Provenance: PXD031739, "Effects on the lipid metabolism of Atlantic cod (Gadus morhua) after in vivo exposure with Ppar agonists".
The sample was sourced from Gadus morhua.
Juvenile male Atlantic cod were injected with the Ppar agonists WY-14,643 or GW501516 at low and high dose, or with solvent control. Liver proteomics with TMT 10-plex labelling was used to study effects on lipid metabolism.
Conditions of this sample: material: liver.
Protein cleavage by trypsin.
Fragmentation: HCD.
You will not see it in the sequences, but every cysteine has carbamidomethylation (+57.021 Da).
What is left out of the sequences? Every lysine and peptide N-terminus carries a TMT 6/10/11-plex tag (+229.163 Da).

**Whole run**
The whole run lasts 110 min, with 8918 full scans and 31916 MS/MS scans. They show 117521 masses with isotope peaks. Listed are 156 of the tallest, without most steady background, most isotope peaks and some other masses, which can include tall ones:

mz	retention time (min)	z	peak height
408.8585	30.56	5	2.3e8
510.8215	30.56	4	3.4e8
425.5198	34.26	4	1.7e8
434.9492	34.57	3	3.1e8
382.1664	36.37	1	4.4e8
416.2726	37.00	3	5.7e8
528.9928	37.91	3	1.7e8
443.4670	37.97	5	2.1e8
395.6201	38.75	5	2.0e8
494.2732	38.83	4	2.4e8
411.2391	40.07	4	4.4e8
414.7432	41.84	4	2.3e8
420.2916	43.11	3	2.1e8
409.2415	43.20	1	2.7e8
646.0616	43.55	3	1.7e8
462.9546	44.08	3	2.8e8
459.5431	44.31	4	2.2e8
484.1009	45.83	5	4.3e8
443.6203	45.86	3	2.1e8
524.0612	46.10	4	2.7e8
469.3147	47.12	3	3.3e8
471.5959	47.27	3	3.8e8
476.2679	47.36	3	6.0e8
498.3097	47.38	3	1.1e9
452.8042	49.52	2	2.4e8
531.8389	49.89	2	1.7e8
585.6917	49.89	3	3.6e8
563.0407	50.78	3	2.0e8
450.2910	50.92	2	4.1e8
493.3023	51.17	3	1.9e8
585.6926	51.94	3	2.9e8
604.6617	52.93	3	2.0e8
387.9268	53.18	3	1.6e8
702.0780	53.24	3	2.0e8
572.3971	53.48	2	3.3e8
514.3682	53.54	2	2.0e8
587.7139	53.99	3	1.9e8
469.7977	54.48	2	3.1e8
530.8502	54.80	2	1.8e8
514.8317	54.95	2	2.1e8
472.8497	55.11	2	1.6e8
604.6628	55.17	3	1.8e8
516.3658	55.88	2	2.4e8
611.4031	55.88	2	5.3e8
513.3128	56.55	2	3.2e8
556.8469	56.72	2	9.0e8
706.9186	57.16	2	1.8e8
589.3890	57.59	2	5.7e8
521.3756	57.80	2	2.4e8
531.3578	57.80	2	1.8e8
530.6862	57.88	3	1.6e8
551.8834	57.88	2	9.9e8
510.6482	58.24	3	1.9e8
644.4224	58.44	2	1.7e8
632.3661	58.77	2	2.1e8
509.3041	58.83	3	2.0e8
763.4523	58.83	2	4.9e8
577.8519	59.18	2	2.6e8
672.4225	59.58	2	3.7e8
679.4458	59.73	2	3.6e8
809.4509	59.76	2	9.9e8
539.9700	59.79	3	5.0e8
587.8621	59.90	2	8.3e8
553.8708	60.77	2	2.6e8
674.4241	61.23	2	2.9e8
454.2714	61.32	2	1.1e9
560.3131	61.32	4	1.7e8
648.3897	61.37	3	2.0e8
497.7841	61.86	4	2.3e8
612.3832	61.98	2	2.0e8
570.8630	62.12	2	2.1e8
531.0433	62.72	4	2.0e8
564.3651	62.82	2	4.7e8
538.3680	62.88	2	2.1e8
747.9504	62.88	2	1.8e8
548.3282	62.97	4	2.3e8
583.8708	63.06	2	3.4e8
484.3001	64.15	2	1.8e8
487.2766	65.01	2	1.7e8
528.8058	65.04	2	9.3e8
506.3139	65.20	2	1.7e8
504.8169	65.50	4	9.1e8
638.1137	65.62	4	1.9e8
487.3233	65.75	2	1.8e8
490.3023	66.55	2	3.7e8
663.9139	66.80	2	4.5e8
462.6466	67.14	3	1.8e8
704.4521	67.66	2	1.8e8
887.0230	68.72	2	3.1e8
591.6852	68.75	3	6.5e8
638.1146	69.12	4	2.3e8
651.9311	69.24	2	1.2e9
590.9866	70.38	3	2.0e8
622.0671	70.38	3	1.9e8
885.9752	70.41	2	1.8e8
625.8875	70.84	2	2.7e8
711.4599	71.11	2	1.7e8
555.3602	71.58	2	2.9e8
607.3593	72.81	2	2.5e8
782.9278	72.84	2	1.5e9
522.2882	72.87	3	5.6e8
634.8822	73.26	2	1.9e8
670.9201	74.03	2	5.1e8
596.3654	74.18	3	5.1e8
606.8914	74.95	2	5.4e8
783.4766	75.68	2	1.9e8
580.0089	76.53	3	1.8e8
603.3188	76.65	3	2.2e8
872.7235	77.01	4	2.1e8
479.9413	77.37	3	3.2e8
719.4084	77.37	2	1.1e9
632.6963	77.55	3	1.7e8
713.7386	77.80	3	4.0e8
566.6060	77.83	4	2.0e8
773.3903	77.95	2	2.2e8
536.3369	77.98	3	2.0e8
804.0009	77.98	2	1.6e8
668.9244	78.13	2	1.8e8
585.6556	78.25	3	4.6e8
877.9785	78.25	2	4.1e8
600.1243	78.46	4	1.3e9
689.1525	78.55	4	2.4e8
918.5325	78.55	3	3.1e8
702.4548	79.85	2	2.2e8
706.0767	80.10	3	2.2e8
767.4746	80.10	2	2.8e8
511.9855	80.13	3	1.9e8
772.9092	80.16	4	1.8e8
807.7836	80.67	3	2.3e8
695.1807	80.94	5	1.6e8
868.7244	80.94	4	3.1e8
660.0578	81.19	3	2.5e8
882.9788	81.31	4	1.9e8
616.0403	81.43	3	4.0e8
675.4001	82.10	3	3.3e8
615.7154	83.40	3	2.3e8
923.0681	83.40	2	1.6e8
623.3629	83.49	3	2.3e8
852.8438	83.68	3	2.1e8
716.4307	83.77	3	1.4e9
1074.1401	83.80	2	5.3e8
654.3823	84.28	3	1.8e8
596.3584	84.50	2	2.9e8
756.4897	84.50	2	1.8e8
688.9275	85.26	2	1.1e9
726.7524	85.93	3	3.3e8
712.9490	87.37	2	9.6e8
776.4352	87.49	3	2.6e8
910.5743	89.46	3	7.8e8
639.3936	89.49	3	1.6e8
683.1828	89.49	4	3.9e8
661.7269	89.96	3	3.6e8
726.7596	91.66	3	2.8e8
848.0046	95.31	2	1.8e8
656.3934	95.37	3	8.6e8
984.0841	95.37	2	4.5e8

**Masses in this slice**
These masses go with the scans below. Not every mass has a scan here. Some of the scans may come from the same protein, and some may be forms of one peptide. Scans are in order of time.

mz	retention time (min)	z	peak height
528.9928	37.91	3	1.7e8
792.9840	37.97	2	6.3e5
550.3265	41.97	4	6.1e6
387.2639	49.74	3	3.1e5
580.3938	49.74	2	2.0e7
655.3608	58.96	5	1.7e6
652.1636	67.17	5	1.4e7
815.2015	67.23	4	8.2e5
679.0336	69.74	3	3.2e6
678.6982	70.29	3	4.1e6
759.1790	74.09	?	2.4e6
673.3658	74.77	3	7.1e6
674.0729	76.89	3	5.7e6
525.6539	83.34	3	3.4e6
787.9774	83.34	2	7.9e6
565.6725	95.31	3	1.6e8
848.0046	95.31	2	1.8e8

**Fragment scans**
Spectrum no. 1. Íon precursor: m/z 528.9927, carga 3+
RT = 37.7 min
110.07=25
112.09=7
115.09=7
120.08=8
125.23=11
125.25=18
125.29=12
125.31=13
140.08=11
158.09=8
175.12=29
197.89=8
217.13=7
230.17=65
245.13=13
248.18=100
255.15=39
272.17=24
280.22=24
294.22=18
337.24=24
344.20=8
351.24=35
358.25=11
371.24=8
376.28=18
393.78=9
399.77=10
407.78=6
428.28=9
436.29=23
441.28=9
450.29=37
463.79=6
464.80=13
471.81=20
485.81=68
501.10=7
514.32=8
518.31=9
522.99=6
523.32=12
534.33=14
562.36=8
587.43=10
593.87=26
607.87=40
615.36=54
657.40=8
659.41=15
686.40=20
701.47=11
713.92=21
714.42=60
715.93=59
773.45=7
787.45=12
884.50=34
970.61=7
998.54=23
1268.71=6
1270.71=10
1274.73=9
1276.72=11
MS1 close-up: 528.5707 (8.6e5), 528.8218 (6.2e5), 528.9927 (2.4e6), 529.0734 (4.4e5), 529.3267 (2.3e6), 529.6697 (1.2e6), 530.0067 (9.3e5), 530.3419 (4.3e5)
Proposed peptide: KNPTAPFVPR, 0.99
Annotated peaks: 485.81 = b5²⁺, 230.17 = tag ion, 615.36 = y5, 607.87 = b7²⁺, 255.15 = y2-NH3, 450.29 = b4²⁺, 351.24 = b2²⁺, 884.50 = y8, 175.12 = y1, 272.17 = y2, 998.54 = y9, 686.40 = y6, 294.22 = b1²⁺, 534.33 = b6²⁺, 245.13 = int(PF), 787.45 = y7, 523.32 = precursor-NH3³⁺, 701.47 = b2, 587.43 = b1, 399.77 = b3²⁺, 518.31 = y4, 441.28 = b4-H2O²⁺, 158.09 = y1-NH3, 657.40 = b8²⁺, 120.08 = imm. F, 371.24 = y3, 344.20 = int(PFV), 970.61 = b5, 217.13 = int(PF-CO), 112.09 = imm. R-NH3, 522.99 = precursor-H2O³⁺

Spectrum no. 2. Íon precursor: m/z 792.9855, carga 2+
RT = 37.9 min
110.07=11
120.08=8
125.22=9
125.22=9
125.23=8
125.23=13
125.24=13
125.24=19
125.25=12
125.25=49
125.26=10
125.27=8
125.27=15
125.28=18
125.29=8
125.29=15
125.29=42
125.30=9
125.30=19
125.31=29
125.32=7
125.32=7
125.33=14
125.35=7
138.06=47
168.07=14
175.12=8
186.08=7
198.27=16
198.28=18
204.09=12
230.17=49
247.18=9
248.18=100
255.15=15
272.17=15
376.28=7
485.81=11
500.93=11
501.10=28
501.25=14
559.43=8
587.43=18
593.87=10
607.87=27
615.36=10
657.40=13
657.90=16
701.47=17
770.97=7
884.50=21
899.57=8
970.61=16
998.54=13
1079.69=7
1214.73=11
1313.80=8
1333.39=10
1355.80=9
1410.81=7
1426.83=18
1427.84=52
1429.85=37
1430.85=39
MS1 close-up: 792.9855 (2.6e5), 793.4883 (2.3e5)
The same neutral mass as scan 1, at another charge and at about the same time. The peaks in common include that scan's b5²⁺, b7²⁺, b8²⁺, y1, y2, y5, y8 and y9.
Proposed peptide: KNPTAPFVPR, 0.99
Annotated peaks: 230.17 = tag ion, 607.87 = b7²⁺, 884.50 = y8, 587.43 = b1, 701.47 = b2, 970.61 = b5, 657.90 = b8²⁺ isotope, 272.17 = y2, 255.15 = y2-NH3, 657.40 = b8²⁺, 998.54 = y9, 485.81 = b5²⁺, 1214.73 = b7, 615.36 = y5, 120.08 = imm. F, 175.12 = y1, 559.43 = a1, 899.57 = b4, 1313.80 = b8

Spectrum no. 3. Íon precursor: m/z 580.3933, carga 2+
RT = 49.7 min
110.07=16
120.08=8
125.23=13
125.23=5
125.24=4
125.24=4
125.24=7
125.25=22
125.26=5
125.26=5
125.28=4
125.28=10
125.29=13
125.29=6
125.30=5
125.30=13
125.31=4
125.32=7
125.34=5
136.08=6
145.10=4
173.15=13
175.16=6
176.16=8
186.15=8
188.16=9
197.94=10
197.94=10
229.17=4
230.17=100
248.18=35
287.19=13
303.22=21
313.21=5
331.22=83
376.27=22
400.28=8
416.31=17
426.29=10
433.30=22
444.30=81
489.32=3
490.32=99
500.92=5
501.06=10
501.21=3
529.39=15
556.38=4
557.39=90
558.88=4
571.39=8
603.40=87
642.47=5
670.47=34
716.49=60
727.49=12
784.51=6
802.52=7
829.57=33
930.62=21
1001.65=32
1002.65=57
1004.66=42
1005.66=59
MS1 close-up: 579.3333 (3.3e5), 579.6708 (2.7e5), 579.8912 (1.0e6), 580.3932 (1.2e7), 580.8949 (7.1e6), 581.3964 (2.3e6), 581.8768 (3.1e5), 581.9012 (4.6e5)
Proposed peptide: TIIIGGK, 0.99
Annotated peaks: 230.17 = tag ion, 490.32 = y3, 557.39 = b3, 603.40 = y4, 331.22 = b1, 444.30 = b2, 716.49 = y5, 670.47 = b4, 829.57 = y6, 433.30 = y2, 376.27 = y1, 303.22 = a1, 416.31 = a2, 529.39 = a3, 727.49 = b5, 426.29 = b2-H2O, 571.39 = precursor-H2O²⁺, 784.51 = b6, 642.47 = a4

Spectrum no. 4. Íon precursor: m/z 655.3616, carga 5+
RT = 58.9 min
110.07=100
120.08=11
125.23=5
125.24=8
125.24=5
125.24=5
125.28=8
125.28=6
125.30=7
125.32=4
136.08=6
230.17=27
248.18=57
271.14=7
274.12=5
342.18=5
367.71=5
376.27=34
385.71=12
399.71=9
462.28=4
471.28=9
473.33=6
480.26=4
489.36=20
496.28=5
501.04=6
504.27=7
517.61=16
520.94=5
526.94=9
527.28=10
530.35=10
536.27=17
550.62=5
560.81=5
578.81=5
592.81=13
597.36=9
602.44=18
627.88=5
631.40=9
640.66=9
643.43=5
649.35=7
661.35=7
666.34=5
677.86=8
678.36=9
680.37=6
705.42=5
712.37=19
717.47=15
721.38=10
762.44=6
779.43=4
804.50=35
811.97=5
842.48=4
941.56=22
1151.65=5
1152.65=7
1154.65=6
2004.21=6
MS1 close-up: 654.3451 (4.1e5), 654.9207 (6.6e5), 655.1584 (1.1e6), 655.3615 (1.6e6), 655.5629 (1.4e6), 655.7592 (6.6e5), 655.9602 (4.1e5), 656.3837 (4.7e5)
Proposed peptide: VNM(ox)AHLCILGSHAVNGVAQIHSDIIK at M+1, 0.95
Annotated peaks: 110.07 = imm. H, 804.50 = y5, 376.27 = y1, 230.17 = tag ion, 941.56 = y6, 489.36 = y2, 712.37 = b11-H2O²⁺, 602.44 = y3, 536.27 = b7²⁺, 717.47 = y4, 592.81 = b8²⁺, 721.38 = b11²⁺, 527.28 = b12³⁺ isotope, 640.66 = b16³⁺, 399.71 = b5²⁺, 526.94 = b12³⁺, 597.36 = b4-CH4SO, 678.36 = b10²⁺ isotope, 471.28 = y6²⁺, 677.86 = b10²⁺, 649.35 = b9²⁺, 661.35 = b4, 271.14 = int(VNG), 762.44 = y12²⁺, 550.62 = b13³⁺, 342.18 = int(AVNG), 811.97 = y13²⁺, 705.42 = y11²⁺, 274.12 = int(LC), 462.28 = y6-H2O²⁺

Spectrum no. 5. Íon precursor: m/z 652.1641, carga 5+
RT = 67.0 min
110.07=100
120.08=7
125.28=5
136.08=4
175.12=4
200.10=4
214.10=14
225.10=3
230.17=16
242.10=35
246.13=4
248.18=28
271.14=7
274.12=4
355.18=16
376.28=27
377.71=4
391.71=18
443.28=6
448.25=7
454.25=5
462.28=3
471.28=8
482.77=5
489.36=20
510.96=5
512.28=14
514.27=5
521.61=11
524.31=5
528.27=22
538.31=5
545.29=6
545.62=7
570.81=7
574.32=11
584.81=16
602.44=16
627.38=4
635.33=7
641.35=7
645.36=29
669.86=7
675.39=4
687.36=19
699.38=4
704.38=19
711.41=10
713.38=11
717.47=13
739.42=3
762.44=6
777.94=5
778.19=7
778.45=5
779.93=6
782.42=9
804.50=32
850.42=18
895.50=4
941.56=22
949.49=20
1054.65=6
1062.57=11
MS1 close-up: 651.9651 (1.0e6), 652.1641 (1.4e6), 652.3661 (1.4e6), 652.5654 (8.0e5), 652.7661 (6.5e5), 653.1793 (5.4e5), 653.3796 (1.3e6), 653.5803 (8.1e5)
Proposed peptide: VNMAHLCILGSHAVNGVAQIHSDIIK at M+1, 0.98
Annotated peaks: 110.07 = imm. H, 804.50 = y5, 645.36 = b4, 376.28 = y1, 528.27 = b7²⁺, 941.56 = y6, 489.36 = y2, 704.38 = b11-H2O²⁺, 391.71 = b5²⁺, 584.81 = b8²⁺, 602.44 = y3, 230.17 = tag ion, 717.47 = y4, 574.32 = b3, 521.61 = b12³⁺, 713.38 = b11²⁺, 782.42 = b5, 471.28 = y6²⁺, 641.35 = b9²⁺, 635.33 = b16³⁺, 669.86 = b10²⁺, 545.62 = b13³⁺ isotope, 448.25 = b6²⁺, 271.14 = int(VNG), 1054.65 = y7, 443.28 = b2, 545.29 = b13³⁺, 762.44 = y12²⁺, 274.12 = int(LC), 200.10 = int(AQ), 627.38 = y9²⁺, 246.13 = int(LC-CO), 895.50 = b6, 462.28 = y6-H2O²⁺, 225.10 = int(SH)

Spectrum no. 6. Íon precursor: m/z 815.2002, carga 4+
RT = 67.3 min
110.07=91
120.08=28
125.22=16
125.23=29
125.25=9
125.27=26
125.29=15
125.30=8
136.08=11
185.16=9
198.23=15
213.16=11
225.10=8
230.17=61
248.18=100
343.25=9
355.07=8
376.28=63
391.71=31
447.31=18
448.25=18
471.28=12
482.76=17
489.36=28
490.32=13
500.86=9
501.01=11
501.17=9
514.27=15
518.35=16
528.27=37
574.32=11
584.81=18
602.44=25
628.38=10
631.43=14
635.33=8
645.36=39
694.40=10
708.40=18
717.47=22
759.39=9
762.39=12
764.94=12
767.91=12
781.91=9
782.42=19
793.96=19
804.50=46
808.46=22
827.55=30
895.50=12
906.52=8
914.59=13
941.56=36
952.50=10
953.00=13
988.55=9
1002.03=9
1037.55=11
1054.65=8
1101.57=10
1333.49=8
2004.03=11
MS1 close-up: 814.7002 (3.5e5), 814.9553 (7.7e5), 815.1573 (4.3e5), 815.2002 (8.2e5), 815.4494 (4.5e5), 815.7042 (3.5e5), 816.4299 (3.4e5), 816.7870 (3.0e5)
Proposed peptide: VNMAHLCILGSHAVNGVAQIHSDIIK at M+2, 0.85 or VNMAHLCILGSHAVNGVAQ(deam)IHSDIIK at M+1, 0.10
The 1 Da shift has two readings: isotope or deamidation.
Annotated peaks (first sequence): 110.07 = imm. H, 376.28 = y1, 230.17 = tag ion, 804.50 = y5, 645.36 = b4, 528.27 = b7²⁺, 941.56 = y6, 391.71 = b5²⁺, 489.36 = y2, 602.44 = y3, 717.47 = y4, 782.42 = b5, 448.25 = b6²⁺, 584.81 = b8²⁺, 953.00 = b16²⁺ isotope, 895.50 = b6, 471.28 = y6²⁺, 1037.55 = b18²⁺, 574.32 = b3, 952.50 = b16²⁺, 1101.57 = b19²⁺, 1002.03 = b17²⁺, 781.91 = b12²⁺, 635.33 = b16³⁺, 1054.65 = y7, 225.10 = int(SH)

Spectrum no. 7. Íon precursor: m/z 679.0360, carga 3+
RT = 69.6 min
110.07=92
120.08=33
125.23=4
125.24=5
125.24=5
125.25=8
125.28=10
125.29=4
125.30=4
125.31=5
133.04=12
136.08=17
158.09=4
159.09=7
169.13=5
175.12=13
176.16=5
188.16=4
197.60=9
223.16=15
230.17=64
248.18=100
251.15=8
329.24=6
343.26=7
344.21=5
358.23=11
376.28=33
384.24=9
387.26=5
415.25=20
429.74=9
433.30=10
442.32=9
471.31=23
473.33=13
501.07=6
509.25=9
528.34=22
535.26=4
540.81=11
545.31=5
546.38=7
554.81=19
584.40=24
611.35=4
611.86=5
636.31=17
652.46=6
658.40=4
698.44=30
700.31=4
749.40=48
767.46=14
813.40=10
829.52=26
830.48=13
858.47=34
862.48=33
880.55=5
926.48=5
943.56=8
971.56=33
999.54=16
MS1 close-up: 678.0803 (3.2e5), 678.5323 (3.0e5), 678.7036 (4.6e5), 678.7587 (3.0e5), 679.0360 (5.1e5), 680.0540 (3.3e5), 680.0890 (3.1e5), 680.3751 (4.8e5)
Proposed peptide: QLLNCLHIITM(ox)YNR at M+1, 0.99
Annotated peaks: 110.07 = imm. H, 230.17 = tag ion, 749.40 = y6-CH4SO, 858.47 = b5, 971.56 = b6, 862.48 = y7-CH4SO, 698.44 = b4, 584.40 = b3, 471.31 = b2, 554.81 = b7²⁺, 136.08 = imm. Y, 636.31 = y5-CH4SO, 999.54 = y8-CH4SO, 175.12 = y1, 830.48 = a5, 133.04 = imm. C(cam), 358.23 = b1, 813.40 = y6, 943.56 = a6, 611.86 = b8²⁺ isotope, 926.48 = y7, 158.09 = y1-NH3, 535.26 = y4-CH4SO, 611.35 = b8²⁺, 700.31 = y5

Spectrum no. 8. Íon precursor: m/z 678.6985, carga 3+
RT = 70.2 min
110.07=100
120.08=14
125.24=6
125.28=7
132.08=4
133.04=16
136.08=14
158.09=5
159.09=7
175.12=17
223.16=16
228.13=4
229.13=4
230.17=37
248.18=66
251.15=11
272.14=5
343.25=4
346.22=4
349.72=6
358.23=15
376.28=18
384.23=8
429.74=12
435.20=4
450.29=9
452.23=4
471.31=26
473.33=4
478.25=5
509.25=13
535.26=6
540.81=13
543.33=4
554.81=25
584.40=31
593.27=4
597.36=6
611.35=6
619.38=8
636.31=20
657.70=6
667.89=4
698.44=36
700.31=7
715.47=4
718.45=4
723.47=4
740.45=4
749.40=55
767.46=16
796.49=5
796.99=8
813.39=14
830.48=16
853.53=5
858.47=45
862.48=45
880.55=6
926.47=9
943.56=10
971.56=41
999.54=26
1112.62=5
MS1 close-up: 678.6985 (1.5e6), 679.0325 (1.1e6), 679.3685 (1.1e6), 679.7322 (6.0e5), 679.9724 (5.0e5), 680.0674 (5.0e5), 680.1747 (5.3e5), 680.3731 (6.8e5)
Proposed peptide: QLLNCLHIITM(ox)YNR, 0.99
Annotated peaks: 110.07 = imm. H, 749.40 = y6-CH4SO, 858.47 = b5, 862.48 = y7-CH4SO, 971.56 = b6, 230.17 = tag ion, 698.44 = b4, 584.40 = b3, 471.31 = b2, 999.54 = y8-CH4SO, 554.81 = b7²⁺, 636.31 = y5-CH4SO, 175.12 = y1, 223.16 = int(LH-CO), 830.48 = a5, 133.04 = imm. C(cam), 358.23 = b1, 136.08 = imm. Y, 813.39 = y6, 251.15 = int(LH), 943.56 = a6, 926.47 = y7, 700.31 = y5, 535.26 = y4-CH4SO, 611.35 = b8²⁺, 272.14 = y2-NH3, 158.09 = y1-NH3, 1112.62 = y9-CH4SO, 452.23 = y3, 435.20 = y3-NH3, 228.13 = int(LN), 667.89 = b9²⁺

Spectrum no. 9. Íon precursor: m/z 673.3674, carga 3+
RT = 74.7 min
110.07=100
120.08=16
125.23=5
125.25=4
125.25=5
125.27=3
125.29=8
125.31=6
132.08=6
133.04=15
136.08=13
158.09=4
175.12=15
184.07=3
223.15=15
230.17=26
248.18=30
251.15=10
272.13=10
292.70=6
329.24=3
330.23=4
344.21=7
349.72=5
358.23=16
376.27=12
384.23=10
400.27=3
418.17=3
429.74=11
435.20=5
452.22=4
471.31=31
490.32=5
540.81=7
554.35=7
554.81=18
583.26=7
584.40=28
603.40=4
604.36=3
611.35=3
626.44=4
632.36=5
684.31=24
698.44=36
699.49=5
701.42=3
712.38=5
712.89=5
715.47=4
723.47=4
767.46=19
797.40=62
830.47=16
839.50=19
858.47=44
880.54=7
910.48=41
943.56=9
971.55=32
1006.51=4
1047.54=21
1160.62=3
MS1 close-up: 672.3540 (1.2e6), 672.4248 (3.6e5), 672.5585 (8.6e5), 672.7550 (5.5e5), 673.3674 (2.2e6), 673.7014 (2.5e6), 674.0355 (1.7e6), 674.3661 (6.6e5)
Against scan 8, this peptide measures about 15.99 Da lighter. Shared peaks include scan 8's b3, b4, b5, b6, b7²⁺, b8²⁺, y1 and y3. Shifted by that mass: scan 8's y5 to 684.31, y6 to 797.40, y7 to 910.48.
Proposed peptide: QLLNCLHIITMYNR, 0.99
Annotated peaks: 110.07 = imm. H, 797.40 = y6, 858.47 = b5, 910.48 = y7, 698.44 = b4, 971.55 = b6, 471.31 = b2, 584.40 = b3, 230.17 = tag ion, 684.31 = y5, 1047.54 = y8, 554.81 = b7²⁺, 830.47 = a5, 358.23 = b1, 223.15 = int(LH-CO), 175.12 = y1, 133.04 = imm. C(cam), 136.08 = imm. Y, 251.15 = int(LH), 272.13 = y2-NH3, 943.56 = a6, 583.26 = y4, 435.20 = y3-NH3, 158.09 = y1-NH3, 330.23 = a1, 452.22 = y3, 611.35 = b8²⁺, 1160.62 = y9

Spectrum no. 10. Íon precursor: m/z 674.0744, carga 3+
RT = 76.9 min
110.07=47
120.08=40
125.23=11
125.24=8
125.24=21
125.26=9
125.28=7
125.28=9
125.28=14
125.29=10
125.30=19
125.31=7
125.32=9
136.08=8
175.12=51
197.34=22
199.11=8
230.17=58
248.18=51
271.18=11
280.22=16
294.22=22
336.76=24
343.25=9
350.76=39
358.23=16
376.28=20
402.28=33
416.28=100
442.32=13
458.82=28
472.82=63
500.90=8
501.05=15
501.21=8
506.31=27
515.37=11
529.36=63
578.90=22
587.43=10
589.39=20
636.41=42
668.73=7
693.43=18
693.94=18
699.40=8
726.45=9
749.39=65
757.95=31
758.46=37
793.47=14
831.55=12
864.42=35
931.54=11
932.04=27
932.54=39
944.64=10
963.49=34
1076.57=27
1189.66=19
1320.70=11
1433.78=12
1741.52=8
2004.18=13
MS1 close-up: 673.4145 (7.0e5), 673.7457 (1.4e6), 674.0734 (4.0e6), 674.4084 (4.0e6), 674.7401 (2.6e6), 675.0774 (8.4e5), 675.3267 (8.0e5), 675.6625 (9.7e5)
Proposed peptide: KLMLLVDNEAFIR, 0.99
Annotated peaks: 416.28 = b3²⁺, 749.39 = y6, 529.36 = b5²⁺, 472.82 = b4²⁺, 230.17 = tag ion, 175.12 = y1, 636.41 = b7²⁺, 120.08 = imm. F, 350.76 = b2²⁺, 758.46 = b9²⁺ isotope, 864.42 = y7, 963.49 = y8, 757.95 = b9²⁺, 1076.57 = y9, 506.31 = y4, 294.22 = b1²⁺, 578.90 = b6²⁺, 1189.66 = y10, 693.94 = b8²⁺ isotope, 693.43 = b8²⁺, 793.47 = b10²⁺, 831.55 = b3, 1433.78 = y12, 1320.70 = y11, 271.18 = y2-NH3, 587.43 = b1, 944.64 = b4

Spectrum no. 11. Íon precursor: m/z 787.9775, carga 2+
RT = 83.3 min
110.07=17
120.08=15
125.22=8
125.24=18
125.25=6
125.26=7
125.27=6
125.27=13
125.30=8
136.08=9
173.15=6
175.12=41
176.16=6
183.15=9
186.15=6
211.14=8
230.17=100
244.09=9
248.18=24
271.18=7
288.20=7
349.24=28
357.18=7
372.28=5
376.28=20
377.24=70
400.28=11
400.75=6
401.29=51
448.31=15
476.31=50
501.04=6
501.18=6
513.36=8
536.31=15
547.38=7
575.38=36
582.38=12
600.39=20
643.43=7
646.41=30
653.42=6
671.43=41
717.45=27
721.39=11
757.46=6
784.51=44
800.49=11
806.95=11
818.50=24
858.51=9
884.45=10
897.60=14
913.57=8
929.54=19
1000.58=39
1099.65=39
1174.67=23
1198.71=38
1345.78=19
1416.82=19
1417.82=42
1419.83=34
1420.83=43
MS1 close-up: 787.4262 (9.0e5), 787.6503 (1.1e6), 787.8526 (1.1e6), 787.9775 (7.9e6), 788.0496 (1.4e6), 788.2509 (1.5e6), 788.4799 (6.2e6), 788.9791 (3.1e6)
Proposed peptide: FVVAATLQDIIR, 0.99
Annotated peaks: 230.17 = tag ion, 377.24 = b1, 401.29 = y3, 476.31 = b2, 175.12 = y1, 1000.58 = y9, 1099.65 = y10, 1198.71 = y11, 575.38 = b3, 646.41 = b4, 349.24 = a1, 717.45 = b5, 818.50 = b6, 1174.67 = b9, 929.54 = y8, 120.08 = imm. F, 448.31 = a2, 800.49 = b6-H2O, 244.09 = int(QD), 858.51 = y7, 913.57 = b7-H2O, 357.18 = int(LQD), 271.18 = y2-NH3, 547.38 = a3, 288.20 = y2, 757.46 = y6

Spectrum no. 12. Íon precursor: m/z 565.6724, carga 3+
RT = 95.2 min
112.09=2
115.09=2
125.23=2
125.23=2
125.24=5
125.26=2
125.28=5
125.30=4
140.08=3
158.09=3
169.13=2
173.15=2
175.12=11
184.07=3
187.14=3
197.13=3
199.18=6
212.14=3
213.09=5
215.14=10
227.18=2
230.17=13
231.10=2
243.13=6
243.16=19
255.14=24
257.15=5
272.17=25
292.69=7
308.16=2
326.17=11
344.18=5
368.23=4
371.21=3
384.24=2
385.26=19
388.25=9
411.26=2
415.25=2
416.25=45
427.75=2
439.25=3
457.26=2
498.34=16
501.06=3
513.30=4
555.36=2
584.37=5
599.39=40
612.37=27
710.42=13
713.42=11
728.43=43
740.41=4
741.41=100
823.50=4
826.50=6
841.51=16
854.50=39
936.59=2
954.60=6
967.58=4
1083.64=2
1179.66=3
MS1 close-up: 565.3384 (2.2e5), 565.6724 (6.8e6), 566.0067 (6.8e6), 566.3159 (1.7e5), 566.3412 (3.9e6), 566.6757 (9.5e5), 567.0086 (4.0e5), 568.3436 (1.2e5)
Proposed peptide: WPVELLETLLPR, 0.99
Annotated peaks: 741.41 = b4, 416.25 = b1, 728.43 = y6, 599.39 = y5, 854.50 = b5, 612.37 = b3, 272.17 = y2, 255.14 = y2-NH3, 385.26 = y3, 498.34 = y4, 841.51 = y7, 710.42 = y6-H2O, 230.17 = tag ion, 175.12 = y1, 326.17 = int(PVE), 713.42 = a4, 215.14 = int(TL), 388.25 = a1, 954.60 = y8, 826.50 = a5, 199.18 = int(LL-CO), 243.13 = int(EL), 344.18 = int(LET), 213.09 = int(ET-H2O), 584.37 = a3, 823.50 = y7-H2O, 967.58 = b6, 368.23 = y3-NH3, 513.30 = b2, 187.14 = int(TL-CO), 197.13 = int(PV), 439.25 = int(PVEL), 1179.66 = b8-H2O, 158.09 = y1-NH3, 227.18 = int(LL), 169.13 = int(PV-CO), 457.26 = int(LLET), 112.09 = imm. R-NH3, 1083.64 = y9, 231.10 = int(ET), 308.16 = int(PVE-H2O), 936.59 = y8-H2O

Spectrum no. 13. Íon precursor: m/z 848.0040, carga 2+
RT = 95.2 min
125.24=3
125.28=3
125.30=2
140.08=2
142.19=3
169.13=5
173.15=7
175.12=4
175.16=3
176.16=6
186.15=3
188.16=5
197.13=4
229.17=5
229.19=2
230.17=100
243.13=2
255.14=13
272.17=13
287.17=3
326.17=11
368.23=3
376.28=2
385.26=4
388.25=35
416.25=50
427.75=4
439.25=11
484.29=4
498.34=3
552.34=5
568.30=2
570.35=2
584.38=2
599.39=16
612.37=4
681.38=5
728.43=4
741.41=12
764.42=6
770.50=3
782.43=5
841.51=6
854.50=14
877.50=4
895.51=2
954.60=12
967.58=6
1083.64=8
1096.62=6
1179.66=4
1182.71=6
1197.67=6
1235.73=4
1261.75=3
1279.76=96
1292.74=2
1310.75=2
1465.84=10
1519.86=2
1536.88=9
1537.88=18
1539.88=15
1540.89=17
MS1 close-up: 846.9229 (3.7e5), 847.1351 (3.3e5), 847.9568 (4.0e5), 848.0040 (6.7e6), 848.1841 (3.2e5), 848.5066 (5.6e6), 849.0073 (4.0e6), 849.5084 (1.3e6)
Same neutral mass as scan 12, at another charge and at about the same time. Shared peaks include that scan's y2, y3, y4, y5, y6, y7, y8 and y9.
Proposed peptide: WPVELLETLLPR, 0.99
Annotated peaks: 230.17 = tag ion, 1279.76 = y11, 416.25 = b1, 388.25 = a1, 599.39 = y5, 854.50 = b5, 272.17 = y2, 255.14 = y2-NH3, 954.60 = y8, 741.41 = b4, 439.25 = int(PVEL), 326.17 = int(PVE), 1083.64 = y9, 1182.71 = y10, 1197.67 = b8, 1096.62 = b7, 967.58 = b6, 841.51 = y7, 552.34 = int(PVELL), 169.13 = int(PV-CO), 681.38 = int(PVELLE), 175.12 = y1, 728.43 = y6, 197.13 = int(PV), 1179.66 = b8-H2O, 385.26 = y3, 612.37 = b3, 498.34 = y4, 1261.75 = y11-H2O, 368.23 = y3-NH3, 1292.74 = b9-H2O, 1310.75 = b9, 243.13 = int(EL), 584.38 = a3

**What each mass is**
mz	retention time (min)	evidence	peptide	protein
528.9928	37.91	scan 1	KNPTAPFVPR	PYGL
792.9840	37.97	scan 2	KNPTAPFVPR	PYGL
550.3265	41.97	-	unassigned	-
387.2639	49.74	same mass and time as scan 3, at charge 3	TIIIGGK	PYGL
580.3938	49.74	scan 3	TIIIGGK	PYGL
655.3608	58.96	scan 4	VNM(ox)AHLCILGSHAVNGVAQIHSDIIK at M+1	PYGL
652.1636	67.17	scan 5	VNMAHLCILGSHAVNGVAQIHSDIIK at M+1	PYGL
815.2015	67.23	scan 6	VNMAHLCILGSHAVNGVAQIHSDIIK at M+2	PYGL
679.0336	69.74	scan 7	QLLNCLHIITM(ox)YNR at M+1	PYGL
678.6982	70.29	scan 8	QLLNCLHIITM(ox)YNR	PYGL
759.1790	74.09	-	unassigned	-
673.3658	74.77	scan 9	QLLNCLHIITMYNR	PYGL
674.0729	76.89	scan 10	KLMLLVDNEAFIR	PYGL
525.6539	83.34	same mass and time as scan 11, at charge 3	FVVAATLQDIIR	PYGL
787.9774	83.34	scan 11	FVVAATLQDIIR	PYGL
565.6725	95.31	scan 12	WPVELLETLLPR	PYGL
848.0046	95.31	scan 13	WPVELLETLLPR	PYGL

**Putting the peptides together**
- Scans 1, 2, 3, 4, 5, 6, 7, 8, 9, 10, 11, 12 and 13: 7 peptides of Alpha-1,4 glucan phosphorylase (PYGL, A0A8C4YXY3). These scans cover residues 294-305, 381-392, 432-457, 513-525, 569-582 and 585-601 of its 845 residues.